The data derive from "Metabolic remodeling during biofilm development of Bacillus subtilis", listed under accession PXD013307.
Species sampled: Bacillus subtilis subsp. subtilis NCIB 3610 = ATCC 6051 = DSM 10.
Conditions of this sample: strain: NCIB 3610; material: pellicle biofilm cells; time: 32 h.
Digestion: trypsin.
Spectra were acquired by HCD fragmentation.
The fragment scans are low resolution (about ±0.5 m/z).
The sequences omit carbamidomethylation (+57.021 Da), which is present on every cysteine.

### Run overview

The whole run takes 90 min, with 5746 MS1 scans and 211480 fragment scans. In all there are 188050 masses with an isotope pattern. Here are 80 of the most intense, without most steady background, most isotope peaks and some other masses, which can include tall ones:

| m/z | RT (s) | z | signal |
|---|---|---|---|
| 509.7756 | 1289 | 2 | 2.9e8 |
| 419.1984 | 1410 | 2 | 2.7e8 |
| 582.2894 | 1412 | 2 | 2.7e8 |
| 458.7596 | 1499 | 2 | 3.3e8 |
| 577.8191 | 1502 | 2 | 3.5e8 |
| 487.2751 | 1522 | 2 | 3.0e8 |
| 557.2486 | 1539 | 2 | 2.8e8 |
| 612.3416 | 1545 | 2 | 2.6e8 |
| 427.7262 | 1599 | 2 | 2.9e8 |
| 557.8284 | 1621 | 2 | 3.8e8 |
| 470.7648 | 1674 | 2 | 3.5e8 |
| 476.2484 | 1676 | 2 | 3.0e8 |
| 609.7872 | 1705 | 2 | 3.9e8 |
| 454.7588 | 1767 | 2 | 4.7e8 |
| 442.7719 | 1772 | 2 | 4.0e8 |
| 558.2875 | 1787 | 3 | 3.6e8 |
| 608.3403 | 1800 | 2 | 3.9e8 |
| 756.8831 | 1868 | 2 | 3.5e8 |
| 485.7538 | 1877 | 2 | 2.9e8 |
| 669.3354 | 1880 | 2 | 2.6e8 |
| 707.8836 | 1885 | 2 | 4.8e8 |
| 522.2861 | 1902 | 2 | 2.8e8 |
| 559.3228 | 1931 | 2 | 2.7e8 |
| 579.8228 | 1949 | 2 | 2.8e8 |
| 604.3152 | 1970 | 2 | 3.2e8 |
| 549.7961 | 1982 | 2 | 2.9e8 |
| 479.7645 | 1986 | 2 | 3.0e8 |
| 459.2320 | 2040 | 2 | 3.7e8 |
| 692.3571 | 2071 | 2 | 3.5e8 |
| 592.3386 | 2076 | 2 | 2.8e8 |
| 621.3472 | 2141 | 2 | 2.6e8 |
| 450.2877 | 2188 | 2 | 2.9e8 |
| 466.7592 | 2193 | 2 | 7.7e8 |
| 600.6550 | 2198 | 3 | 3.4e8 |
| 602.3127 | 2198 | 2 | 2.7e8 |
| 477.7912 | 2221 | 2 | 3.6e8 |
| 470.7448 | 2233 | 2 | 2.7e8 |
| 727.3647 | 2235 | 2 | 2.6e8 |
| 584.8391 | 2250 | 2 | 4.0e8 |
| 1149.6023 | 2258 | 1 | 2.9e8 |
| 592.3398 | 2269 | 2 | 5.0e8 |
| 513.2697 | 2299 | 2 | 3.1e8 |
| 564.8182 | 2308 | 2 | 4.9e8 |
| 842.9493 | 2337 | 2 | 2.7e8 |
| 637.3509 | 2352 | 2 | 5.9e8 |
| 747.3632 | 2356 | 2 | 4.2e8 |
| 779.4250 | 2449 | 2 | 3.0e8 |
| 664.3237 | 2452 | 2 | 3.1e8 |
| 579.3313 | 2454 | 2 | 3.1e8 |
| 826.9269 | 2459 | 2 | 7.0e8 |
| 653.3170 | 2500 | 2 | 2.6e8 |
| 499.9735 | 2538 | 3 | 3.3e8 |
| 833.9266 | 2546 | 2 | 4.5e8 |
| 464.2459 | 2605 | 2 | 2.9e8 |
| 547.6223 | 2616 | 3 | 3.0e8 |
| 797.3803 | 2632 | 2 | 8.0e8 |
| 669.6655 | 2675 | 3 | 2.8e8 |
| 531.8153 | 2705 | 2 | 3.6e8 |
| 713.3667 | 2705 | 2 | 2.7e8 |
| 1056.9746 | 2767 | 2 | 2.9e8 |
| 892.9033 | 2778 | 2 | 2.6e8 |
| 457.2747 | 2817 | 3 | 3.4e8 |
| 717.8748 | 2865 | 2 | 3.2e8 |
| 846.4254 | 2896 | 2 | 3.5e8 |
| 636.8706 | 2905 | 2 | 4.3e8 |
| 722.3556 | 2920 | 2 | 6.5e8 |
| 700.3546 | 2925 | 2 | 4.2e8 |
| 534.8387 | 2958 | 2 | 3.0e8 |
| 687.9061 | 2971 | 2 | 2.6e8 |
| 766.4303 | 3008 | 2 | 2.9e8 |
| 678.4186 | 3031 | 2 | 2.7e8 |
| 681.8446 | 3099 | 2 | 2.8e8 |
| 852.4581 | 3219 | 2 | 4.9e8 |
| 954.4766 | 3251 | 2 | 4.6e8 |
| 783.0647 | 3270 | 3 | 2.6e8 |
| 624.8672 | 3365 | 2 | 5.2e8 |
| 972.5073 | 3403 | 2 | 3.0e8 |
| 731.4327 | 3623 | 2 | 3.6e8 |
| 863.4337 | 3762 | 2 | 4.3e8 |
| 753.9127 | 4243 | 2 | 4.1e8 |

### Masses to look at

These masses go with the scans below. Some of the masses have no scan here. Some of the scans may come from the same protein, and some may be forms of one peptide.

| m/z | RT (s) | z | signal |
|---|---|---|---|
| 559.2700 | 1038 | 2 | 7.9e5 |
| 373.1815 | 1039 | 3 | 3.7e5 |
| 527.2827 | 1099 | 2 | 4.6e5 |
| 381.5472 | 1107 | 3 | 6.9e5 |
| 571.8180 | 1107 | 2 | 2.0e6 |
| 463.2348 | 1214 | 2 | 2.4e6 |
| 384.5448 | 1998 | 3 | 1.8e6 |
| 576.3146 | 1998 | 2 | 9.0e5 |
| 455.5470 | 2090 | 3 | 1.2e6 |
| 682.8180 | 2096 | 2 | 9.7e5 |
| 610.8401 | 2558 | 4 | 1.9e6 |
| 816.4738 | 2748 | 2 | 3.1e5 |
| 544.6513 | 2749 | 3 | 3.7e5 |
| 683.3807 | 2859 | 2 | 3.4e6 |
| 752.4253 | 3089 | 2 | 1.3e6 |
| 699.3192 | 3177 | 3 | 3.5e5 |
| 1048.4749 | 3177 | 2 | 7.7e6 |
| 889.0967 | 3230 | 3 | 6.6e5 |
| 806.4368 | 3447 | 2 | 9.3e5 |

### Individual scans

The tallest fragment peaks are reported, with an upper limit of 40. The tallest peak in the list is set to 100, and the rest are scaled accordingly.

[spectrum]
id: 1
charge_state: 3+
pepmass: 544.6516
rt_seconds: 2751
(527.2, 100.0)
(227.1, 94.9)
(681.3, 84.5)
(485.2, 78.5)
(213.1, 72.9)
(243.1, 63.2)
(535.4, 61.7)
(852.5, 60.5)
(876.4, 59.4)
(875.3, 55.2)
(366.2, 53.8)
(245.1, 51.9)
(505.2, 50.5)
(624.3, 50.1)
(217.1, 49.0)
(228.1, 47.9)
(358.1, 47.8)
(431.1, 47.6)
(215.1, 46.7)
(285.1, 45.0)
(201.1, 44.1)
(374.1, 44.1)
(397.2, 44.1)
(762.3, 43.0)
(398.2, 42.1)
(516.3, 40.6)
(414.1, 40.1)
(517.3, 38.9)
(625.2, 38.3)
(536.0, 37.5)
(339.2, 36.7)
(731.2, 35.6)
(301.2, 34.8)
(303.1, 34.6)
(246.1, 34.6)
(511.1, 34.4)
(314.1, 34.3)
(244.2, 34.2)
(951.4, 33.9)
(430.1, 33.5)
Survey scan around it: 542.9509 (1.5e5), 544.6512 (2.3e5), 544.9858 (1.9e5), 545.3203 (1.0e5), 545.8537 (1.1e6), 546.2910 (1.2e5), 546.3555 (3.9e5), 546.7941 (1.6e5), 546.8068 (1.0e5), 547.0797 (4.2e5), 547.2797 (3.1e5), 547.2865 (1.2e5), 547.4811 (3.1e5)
Fragment ions: {"397.2": "y3", "624.3": "y5", "852.5": "y7", "951.4": "y8", "285.1": "b3", "485.2": "b5", "243.1": "b5 2+", "681.3": "b7"}
Best match: KGVLSPVVDINISYK
Conf.: 99%
Also possible: none found
Protein: Putative acyl-CoA thioesterase YneP (yneP, Q45061)

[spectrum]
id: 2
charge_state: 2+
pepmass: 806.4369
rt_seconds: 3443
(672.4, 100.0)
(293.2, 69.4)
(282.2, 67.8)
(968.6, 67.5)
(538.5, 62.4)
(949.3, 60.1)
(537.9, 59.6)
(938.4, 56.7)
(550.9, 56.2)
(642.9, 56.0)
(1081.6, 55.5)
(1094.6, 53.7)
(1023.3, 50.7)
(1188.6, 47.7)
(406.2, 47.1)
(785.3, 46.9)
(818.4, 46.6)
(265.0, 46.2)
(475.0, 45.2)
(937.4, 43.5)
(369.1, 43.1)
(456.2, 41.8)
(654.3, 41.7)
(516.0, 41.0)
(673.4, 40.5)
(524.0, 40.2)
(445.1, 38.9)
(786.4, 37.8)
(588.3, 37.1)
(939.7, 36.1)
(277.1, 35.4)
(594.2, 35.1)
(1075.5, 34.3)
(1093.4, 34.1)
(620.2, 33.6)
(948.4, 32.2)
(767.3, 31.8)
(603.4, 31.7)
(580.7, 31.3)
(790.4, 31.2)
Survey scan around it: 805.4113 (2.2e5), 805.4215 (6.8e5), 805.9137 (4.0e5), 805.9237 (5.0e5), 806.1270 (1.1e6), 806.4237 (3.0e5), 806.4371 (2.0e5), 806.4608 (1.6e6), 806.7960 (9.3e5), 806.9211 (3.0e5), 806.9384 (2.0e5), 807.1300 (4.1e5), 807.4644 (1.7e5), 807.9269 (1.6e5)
Fragment ions: {"588.3": "y6", "1093.4": "y11", "293.2": "b2", "406.2": "b3", "265.0": "a2"}
Best match: EYLLAAYSLIAEGAK
Conf.: 90%
Also possible: none found
Protein: SPbeta prophage-derived uncharacterized protein YorB (yorB, O31911)

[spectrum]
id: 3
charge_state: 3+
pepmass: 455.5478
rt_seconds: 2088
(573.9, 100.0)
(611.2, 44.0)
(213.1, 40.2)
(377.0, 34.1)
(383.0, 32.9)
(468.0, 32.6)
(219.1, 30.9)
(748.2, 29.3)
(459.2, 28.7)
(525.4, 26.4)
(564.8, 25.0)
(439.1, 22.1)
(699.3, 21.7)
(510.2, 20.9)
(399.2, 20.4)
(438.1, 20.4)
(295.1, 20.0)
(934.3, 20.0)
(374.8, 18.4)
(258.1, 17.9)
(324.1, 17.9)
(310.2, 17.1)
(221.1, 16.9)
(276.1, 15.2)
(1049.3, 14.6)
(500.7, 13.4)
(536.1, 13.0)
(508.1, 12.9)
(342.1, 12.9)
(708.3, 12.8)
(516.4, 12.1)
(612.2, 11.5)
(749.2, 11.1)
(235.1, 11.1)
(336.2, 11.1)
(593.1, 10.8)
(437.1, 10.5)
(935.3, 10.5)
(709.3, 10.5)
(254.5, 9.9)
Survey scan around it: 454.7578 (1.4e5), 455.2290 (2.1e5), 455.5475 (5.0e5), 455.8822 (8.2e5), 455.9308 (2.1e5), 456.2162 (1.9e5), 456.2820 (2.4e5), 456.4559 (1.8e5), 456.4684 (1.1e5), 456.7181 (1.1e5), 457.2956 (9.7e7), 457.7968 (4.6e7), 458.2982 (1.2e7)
Fragment ions: {"276.1": "y2", "439.1": "y3", "510.2": "y4", "611.2": "y5", "748.2": "y6", "374.8": "y6 2+", "934.3": "y7", "468.0": "y7 2+", "1049.3": "y8", "525.4": "y8 2+", "573.9": "y9 2+", "383.0": "y9 3+", "219.1": "b2", "258.1": "y2-H2O", "564.8": "y9-H2O 2+", "536.1": "b9-H2O 2+", "612.2": "y5 M+1", "749.2": "y6 M+1", "935.3": "y7 M+1"}
Best match: AFPDWHTAYEK
Conf.: 99%
Also possible: none found
Protein: Putative acyl-CoA thioesterase YneP (yneP, Q45061)

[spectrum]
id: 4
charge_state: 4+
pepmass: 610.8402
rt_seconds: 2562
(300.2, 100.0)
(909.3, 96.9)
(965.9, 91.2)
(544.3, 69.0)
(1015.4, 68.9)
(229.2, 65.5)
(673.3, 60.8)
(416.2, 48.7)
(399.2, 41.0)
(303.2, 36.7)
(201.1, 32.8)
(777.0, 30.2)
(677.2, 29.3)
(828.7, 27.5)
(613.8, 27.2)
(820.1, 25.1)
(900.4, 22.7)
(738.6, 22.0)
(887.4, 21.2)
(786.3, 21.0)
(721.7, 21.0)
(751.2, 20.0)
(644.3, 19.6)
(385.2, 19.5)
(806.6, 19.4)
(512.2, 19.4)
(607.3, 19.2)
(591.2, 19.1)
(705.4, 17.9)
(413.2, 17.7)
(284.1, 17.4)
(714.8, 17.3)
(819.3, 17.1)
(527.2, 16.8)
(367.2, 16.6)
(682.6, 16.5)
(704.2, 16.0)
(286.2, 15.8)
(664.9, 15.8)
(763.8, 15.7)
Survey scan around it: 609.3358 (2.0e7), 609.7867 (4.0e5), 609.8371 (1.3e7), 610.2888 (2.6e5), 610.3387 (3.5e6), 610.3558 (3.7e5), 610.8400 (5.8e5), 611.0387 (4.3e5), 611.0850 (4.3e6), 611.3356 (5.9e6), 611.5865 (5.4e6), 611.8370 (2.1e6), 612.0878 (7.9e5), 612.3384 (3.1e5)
Fragment ions: no assignments
Best match: unassigned

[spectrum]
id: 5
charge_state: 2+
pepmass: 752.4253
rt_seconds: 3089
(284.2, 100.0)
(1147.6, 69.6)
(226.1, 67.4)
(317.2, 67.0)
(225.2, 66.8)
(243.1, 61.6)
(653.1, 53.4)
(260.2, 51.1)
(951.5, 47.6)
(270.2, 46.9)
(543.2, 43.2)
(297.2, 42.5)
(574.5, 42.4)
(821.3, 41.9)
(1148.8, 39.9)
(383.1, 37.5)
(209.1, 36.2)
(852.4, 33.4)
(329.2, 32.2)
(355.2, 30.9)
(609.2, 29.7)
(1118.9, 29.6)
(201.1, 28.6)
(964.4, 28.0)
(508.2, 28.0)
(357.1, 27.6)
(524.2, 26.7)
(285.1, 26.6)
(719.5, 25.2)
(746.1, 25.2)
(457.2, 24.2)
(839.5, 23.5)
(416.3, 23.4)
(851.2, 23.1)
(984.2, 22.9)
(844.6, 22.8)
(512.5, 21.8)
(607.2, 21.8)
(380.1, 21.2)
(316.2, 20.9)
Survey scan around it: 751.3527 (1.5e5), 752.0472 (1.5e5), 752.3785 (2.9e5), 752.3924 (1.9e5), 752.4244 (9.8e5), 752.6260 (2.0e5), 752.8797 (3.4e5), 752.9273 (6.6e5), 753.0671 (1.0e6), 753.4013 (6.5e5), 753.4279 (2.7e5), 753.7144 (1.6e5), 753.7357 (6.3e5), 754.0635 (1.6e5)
Compared with scan 1, the neutral mass is about 128.10 Da lighter. The peaks in common include scan 1's y7 and y8. Moved by the same mass: scan 1's b5 to 357.1 (b4 here).
Fragment ions: {"852.4": "y7", "951.5": "y8", "1147.6": "y10", "574.5": "y10 2+", "270.2": "b3", "357.1": "b4", "380.1": "y3-NH3", "607.2": "y5-NH3", "719.5": "y6-H2O"}
Best match: GVLSPVVDINISYK
Conf.: 90%
Also possible: none found
Protein: Putative acyl-CoA thioesterase YneP (yneP, Q45061)

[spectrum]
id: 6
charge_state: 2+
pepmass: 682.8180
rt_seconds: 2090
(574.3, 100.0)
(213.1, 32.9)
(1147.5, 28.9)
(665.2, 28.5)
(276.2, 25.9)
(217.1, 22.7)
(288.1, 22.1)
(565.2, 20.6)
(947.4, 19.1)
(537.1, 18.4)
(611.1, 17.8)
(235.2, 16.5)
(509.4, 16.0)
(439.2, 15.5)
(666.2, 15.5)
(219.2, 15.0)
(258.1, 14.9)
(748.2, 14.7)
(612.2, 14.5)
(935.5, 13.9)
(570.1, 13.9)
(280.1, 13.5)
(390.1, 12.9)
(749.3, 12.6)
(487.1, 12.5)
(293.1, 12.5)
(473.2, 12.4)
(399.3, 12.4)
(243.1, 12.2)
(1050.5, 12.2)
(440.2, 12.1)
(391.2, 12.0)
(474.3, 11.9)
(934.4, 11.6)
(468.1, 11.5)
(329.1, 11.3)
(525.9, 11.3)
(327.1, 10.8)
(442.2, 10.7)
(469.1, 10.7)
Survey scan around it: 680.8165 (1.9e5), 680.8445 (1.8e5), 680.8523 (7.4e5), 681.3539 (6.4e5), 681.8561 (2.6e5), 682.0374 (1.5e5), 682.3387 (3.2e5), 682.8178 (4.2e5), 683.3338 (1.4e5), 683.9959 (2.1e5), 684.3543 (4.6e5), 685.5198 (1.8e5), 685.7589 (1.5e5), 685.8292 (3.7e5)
The same neutral mass as scan 3, at another charge and at about the same time. The peaks in common include scan 3's b2, y2, y3, y5, y6 and y7.
Fragment ions: {"276.2": "y2", "439.2": "y3", "611.1": "y5", "748.2": "y6", "934.4": "y7", "219.2": "b2", "258.1": "y2-H2O", "288.1": "a3"}
Best match: AFPDWHTAYEK
Conf.: 99%
Also possible: none found
Protein: Putative acyl-CoA thioesterase YneP (yneP, Q45061)

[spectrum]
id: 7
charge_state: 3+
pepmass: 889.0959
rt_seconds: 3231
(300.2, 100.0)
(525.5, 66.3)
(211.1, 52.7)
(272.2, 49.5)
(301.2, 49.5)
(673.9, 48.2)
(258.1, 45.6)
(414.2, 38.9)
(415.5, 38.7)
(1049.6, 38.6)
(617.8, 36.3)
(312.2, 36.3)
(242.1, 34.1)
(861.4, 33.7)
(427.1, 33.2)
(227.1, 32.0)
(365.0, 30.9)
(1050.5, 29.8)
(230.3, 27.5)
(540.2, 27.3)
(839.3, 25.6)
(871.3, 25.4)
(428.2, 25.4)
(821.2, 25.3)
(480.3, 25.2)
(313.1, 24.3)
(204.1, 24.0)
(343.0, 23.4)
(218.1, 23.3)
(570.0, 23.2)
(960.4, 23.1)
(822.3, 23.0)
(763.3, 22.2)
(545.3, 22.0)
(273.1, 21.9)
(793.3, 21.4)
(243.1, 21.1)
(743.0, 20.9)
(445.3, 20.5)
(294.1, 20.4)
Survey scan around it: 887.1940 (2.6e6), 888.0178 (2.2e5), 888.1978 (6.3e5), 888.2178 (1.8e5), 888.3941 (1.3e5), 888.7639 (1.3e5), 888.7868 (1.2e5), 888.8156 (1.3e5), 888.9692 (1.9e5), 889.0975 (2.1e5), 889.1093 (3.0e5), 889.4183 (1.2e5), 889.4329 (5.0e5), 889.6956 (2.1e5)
Fragment ions: {"204.1": "y2", "480.3": "y4", "839.3": "y7", "1049.6": "y9", "525.5": "y9 2+", "300.2": "b3", "861.4": "b7", "960.4": "b8", "272.2": "a3", "1050.5": "y9 M+1"}
Best match: IGEIRYEVFDDYDPLTEEYLGK via the M+1 peak
Conf.: 90%
Also possible: none found
Protein: SPbeta prophage-derived uncharacterized protein YorB (yorB, O31911)

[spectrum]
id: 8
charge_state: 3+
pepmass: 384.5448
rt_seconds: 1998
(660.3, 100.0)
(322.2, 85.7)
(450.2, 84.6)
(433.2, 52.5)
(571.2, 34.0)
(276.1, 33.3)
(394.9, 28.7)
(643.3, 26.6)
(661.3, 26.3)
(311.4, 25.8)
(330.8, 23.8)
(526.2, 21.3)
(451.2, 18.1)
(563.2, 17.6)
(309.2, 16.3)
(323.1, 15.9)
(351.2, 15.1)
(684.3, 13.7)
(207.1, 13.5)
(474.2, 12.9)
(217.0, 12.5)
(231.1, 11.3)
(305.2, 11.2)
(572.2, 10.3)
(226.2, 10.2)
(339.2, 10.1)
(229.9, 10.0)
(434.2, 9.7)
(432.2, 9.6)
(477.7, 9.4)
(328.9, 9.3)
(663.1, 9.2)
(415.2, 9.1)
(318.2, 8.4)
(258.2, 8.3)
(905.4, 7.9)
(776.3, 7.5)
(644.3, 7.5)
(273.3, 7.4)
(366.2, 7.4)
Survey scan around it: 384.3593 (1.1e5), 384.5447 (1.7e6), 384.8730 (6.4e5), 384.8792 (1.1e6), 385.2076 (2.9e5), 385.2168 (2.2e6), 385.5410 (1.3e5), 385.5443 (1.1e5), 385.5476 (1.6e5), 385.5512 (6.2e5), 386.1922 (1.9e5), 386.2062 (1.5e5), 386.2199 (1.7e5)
Fragment ions: {"322.2": "y2", "450.2": "y3", "563.2": "y4", "660.3": "y5", "330.8": "y5 2+", "394.9": "y6 2+", "217.0": "b2", "432.2": "y3-H2O", "433.2": "y3-NH3", "273.3": "y4-H2O 2+", "643.3": "y5-NH3", "571.2": "b5-H2O", "684.3": "b6-H2O", "434.2": "y3-NH3 M+1", "451.2": "y3 M+1", "572.2": "b5-H2O M+1", "644.3": "y5-NH3 M+1", "661.3": "y5 M+1"}
Best match: ESFKPIQFR
Conf.: 99%
Also possible: none found
Protein: Putative acyl-CoA thioesterase YneP (yneP, Q45061)

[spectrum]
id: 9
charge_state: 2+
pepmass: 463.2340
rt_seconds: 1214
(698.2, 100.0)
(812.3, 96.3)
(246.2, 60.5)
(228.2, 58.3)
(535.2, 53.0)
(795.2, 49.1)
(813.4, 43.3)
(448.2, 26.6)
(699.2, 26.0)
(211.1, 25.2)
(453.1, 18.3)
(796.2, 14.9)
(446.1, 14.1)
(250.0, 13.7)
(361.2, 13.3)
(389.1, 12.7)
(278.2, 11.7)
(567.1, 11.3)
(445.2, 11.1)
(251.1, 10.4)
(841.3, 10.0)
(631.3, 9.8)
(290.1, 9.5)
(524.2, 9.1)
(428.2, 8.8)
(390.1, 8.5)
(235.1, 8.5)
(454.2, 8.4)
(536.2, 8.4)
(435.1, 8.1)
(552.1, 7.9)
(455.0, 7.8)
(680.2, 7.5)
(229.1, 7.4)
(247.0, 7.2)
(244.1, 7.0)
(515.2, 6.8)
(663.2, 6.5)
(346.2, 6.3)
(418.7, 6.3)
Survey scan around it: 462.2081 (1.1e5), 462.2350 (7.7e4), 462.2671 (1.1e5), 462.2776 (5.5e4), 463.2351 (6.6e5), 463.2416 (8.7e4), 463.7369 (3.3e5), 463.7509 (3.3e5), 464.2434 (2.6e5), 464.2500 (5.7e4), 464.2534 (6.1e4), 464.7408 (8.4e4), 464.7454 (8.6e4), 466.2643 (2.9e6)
Fragment ions: {"246.2": "y2", "361.2": "y3", "448.2": "y4", "535.2": "y5", "698.2": "y6", "812.3": "y7", "211.1": "b2-NH3", "663.2": "b6-NH3", "228.2": "b2 or y2-H2O", "536.2": "y5 M+1", "699.2": "y6 M+1", "813.4": "y7 M+1"}
Best match: INYSSDVK
Conf.: 99%
Also possible: none found
Protein: SPbeta prophage-derived uncharacterized protein YorB (yorB, O31911)

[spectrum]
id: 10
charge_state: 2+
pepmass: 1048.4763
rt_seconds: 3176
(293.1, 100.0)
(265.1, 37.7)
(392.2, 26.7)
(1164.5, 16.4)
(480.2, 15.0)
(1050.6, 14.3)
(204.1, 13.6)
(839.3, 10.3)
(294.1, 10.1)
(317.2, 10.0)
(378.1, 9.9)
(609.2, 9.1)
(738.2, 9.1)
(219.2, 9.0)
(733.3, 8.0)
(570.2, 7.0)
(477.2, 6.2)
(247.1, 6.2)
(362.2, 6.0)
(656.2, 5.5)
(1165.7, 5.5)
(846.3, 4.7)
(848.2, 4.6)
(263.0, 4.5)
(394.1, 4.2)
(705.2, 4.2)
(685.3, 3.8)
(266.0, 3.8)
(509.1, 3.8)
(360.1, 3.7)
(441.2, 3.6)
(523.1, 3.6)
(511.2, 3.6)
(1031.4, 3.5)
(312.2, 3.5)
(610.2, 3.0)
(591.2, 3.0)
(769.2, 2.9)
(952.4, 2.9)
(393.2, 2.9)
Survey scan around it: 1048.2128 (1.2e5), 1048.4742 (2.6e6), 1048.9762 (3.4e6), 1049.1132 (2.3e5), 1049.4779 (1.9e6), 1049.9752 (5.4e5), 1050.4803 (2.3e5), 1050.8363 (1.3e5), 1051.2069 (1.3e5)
Fragment ions: {"204.1": "y2", "317.2": "y3", "480.2": "y4", "609.2": "y5", "738.2": "y6", "839.3": "y7", "952.4": "y8", "1164.5": "y10", "293.1": "b2", "392.2": "b3", "769.2": "b6", "591.2": "y5-H2O", "1031.4": "y9-H2O", "265.1": "a2", "511.2": "a4", "393.2": "b3 M+1", "610.2": "y5 M+1", "1165.7": "y10 M+1"}
Best match: YEVFDDYDPLTEEYLGK
Conf.: 99%
Also possible: none found
Protein: SPbeta prophage-derived uncharacterized protein YorB (yorB, O31911)

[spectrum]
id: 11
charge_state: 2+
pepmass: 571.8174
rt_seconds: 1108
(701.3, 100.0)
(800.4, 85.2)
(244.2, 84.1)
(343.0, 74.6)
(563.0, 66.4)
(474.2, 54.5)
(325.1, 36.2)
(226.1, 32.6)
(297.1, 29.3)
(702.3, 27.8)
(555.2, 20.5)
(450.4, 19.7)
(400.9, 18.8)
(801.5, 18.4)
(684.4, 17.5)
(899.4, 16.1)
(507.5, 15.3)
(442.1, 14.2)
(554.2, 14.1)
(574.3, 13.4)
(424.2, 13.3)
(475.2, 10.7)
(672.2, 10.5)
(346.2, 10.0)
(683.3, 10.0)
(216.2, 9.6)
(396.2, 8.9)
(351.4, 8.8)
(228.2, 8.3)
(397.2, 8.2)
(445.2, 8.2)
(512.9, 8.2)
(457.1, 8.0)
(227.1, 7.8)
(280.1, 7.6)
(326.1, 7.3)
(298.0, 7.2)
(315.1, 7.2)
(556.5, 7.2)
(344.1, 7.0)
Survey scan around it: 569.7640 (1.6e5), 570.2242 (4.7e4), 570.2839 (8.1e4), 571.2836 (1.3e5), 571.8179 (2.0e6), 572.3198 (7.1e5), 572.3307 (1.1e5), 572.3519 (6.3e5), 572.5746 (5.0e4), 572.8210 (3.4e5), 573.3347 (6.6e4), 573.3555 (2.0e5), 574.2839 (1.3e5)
Fragment ions: {"474.2": "y4", "701.3": "y6", "351.4": "y6 2+", "800.4": "y7", "400.9": "y7 2+", "899.4": "y8", "450.4": "y8 2+", "507.5": "y9 2+", "244.2": "b2", "343.0": "b3", "442.1": "b4", "457.1": "y4-NH3", "555.2": "y5-H2O", "683.3": "y6-H2O", "325.1": "b3-H2O", "424.2": "b4-H2O", "315.1": "a3", "563.0": "precursor-H2O 2+", "475.2": "y4 M+1", "702.3": "y6 M+1", "801.5": "y7 M+1"}
Best match: ENVVQVGNRK
Conf.: 99%
Also possible: none found
Protein: SPbeta prophage-derived uncharacterized protein YorB (yorB, O31911)

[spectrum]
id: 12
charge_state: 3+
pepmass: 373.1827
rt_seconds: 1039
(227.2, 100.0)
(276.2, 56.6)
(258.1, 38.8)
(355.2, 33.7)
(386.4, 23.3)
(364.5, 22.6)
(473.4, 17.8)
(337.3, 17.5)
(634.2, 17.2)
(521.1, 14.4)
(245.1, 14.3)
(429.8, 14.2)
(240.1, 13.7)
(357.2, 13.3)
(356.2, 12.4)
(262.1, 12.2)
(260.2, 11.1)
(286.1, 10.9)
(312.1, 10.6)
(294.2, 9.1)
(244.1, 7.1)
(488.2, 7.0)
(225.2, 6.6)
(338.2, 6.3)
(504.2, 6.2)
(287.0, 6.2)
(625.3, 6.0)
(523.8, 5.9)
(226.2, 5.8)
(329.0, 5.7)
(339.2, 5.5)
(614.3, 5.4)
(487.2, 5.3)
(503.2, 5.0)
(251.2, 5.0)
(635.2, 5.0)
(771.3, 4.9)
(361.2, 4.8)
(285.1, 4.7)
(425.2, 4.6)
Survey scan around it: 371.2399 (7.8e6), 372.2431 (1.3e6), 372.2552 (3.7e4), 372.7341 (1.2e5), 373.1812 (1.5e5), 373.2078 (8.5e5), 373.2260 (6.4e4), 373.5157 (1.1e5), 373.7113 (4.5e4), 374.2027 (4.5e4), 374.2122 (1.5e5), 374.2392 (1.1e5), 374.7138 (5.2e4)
Fragment ions: {"262.1": "y2", "361.2": "y3", "521.1": "y4", "634.2": "y5", "771.3": "y6", "386.4": "y6 2+", "258.1": "y6 3+", "429.8": "y7 2+", "473.4": "y8 2+", "523.8": "y9 2+", "260.2": "b3", "244.1": "y2-H2O", "245.1": "y2-NH3", "503.2": "y4-H2O", "504.2": "y4-NH3", "329.0": "b4-H2O", "635.2": "y5 M+1"}
Best match: ATSSHICVDK
Conf.: 99%
Also possible: none found
Protein: Putative acyl-CoA thioesterase YneP (yneP, Q45061)

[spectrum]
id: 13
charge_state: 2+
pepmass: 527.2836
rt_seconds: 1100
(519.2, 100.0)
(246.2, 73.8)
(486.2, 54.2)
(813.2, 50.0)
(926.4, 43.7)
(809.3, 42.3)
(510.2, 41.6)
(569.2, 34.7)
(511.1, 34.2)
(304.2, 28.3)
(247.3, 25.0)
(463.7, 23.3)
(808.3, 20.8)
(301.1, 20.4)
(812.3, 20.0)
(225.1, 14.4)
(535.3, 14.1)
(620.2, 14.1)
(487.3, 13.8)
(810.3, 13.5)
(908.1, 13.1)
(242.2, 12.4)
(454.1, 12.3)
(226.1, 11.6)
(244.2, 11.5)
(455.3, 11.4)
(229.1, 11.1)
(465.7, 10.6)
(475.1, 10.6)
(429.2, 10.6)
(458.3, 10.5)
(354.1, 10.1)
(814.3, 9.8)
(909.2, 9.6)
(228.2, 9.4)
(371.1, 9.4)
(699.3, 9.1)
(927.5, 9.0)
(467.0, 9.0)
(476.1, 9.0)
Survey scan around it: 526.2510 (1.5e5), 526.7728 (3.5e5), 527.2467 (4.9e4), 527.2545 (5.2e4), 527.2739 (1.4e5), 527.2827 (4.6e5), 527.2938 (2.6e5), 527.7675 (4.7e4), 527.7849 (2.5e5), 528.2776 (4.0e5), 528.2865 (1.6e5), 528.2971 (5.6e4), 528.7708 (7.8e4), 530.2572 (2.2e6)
Relative to scan 9, this peptide measures about 128.10 Da heavier. The peaks in common include that scan's y2, y5 and y7.
Fragment ions: {"246.2": "y2", "535.3": "y5", "812.3": "y7", "242.2": "b2", "519.2": "b4", "808.3": "b7", "228.2": "y2-H2O", "229.1": "y2-NH3", "225.1": "b2-NH3"}
Best match: KINYSSDVK
Conf.: 99%
Also possible: none found
Protein: SPbeta prophage-derived uncharacterized protein YorB (yorB, O31911)

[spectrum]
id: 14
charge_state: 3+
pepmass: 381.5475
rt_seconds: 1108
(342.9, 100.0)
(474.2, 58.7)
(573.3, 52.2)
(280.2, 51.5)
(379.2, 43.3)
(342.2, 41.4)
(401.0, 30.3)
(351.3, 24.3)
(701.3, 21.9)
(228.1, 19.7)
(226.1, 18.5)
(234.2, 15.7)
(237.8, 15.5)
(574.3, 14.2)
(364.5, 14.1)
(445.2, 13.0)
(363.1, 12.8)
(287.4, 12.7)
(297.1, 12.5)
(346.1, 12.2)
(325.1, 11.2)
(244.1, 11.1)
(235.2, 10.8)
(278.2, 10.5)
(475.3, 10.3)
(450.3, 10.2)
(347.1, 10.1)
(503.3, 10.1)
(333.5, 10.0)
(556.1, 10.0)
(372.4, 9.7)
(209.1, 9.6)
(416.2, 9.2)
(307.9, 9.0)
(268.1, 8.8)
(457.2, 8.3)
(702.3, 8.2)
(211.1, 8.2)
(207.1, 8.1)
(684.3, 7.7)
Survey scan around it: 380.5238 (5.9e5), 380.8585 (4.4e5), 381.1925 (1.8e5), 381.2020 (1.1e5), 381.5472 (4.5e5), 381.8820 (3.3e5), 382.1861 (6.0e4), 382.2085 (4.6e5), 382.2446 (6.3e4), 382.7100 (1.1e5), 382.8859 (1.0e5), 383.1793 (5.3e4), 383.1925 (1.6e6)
The same neutral mass as scan 11, at another charge and at about the same time. Recurring here: scan 11's b2, y4, y6, y6 2+, y7 2+ and y8 2+.
Fragment ions: {"209.1": "y3 2+", "474.2": "y4", "237.8": "y4 2+", "573.3": "y5", "287.4": "y5 2+", "701.3": "y6", "351.3": "y6 2+", "401.0": "y7 2+", "450.3": "y8 2+", "244.1": "b2", "457.2": "y4-NH3", "684.3": "y6-NH3", "325.1": "b3-H2O", "475.3": "y4 M+1", "574.3": "y5 M+1", "702.3": "y6 M+1"}
Best match: ENVVQVGNRK
Conf.: 99%
Also possible: none found
Protein: SPbeta prophage-derived uncharacterized protein YorB (yorB, O31911)

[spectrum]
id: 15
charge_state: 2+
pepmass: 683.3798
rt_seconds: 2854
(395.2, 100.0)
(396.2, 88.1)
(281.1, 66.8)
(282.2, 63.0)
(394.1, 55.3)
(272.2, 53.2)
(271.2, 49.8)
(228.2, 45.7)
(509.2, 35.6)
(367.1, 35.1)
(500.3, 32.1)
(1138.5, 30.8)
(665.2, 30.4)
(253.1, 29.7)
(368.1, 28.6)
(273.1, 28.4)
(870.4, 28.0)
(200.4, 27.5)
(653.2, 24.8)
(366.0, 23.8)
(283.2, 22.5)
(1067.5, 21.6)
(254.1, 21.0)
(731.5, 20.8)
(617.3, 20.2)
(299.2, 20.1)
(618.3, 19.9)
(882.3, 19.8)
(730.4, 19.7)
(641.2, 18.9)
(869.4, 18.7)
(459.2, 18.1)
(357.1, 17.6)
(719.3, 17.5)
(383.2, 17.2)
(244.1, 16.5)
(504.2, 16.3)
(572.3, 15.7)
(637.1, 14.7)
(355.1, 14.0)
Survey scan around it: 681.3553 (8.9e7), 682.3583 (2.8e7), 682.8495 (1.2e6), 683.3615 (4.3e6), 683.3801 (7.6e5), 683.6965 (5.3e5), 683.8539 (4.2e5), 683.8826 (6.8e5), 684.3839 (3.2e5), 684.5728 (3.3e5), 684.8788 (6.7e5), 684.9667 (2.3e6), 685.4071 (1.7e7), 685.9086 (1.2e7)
Fragment ions: {"459.2": "y4", "572.3": "y5", "719.3": "y6", "882.3": "y7", "1067.5": "y9", "1138.5": "y10", "228.2": "b2", "299.2": "b3", "281.1": "b3-H2O", "395.2": "b4-H2O", "271.2": "a3"}
Best match: NLANAYFIAQIK
Conf.: 99%
Also possible: none found
Protein: SPbeta prophage-derived uncharacterized protein YorB (yorB, O31911)

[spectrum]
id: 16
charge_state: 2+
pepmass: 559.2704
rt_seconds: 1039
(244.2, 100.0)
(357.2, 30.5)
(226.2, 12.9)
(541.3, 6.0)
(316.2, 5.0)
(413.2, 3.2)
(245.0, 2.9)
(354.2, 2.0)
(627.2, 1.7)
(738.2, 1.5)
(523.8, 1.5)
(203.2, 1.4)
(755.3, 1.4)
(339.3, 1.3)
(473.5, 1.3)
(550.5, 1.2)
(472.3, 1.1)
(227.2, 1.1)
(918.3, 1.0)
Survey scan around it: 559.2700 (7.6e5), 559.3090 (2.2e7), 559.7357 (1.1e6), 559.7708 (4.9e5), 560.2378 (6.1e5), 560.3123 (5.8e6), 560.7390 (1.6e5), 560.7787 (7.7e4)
Fragment ions: {"244.2": "y2-H2O"}
Best match: ATSSHICVDK
Conf.: 60%
Also possible: none found
Protein: Putative acyl-CoA thioesterase YneP (yneP, Q45061), if the peptide is right

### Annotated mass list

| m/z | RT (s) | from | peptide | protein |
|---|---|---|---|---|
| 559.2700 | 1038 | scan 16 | ATSSHICVDK (uncertain) | yneP, if the peptide is right |
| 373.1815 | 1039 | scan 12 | ATSSHICVDK | yneP |
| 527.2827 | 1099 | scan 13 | KINYSSDVK | yorB |
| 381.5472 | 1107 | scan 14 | ENVVQVGNRK | yorB |
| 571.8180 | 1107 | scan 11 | ENVVQVGNRK | yorB |
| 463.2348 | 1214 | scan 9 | INYSSDVK | yorB |
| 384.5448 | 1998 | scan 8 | ESFKPIQFR | yneP |
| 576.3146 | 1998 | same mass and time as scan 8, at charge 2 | ESFKPIQFR | yneP |
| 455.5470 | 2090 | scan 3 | AFPDWHTAYEK | yneP |
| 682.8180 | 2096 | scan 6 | AFPDWHTAYEK | yneP |
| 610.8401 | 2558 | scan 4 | unknown | - |
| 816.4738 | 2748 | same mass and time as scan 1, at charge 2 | KGVLSPVVDINISYK | yneP |
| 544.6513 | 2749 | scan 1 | KGVLSPVVDINISYK | yneP |
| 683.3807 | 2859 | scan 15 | NLANAYFIAQIK | yorB |
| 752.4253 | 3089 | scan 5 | GVLSPVVDINISYK | yneP |
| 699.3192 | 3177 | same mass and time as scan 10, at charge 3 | YEVFDDYDPLTEEYLGK | yorB |
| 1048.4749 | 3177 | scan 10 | YEVFDDYDPLTEEYLGK | yorB |
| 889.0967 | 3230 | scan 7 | IGEIRYEVFDDYDPLTEEYLGK via the M+1 peak | yorB |
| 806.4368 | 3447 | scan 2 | EYLLAAYSLIAEGAK | yorB |

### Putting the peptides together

- Scans 1, 3, 5, 6, 8 and 12: 5 peptides of Putative acyl-CoA thioesterase YneP (yneP, Q45061). These scans cover residues 51-65, 105-123 and 125-135 of its 138 residues. Scan 16 may belong here too.
- Scans 2, 7, 9, 10, 11, 13, 14 and 15: 7 peptides of SPbeta prophage-derived uncharacterized protein YorB (yorB, O31911). These scans cover residues 8-41, 43-60 and 76-90 of its 98 residues.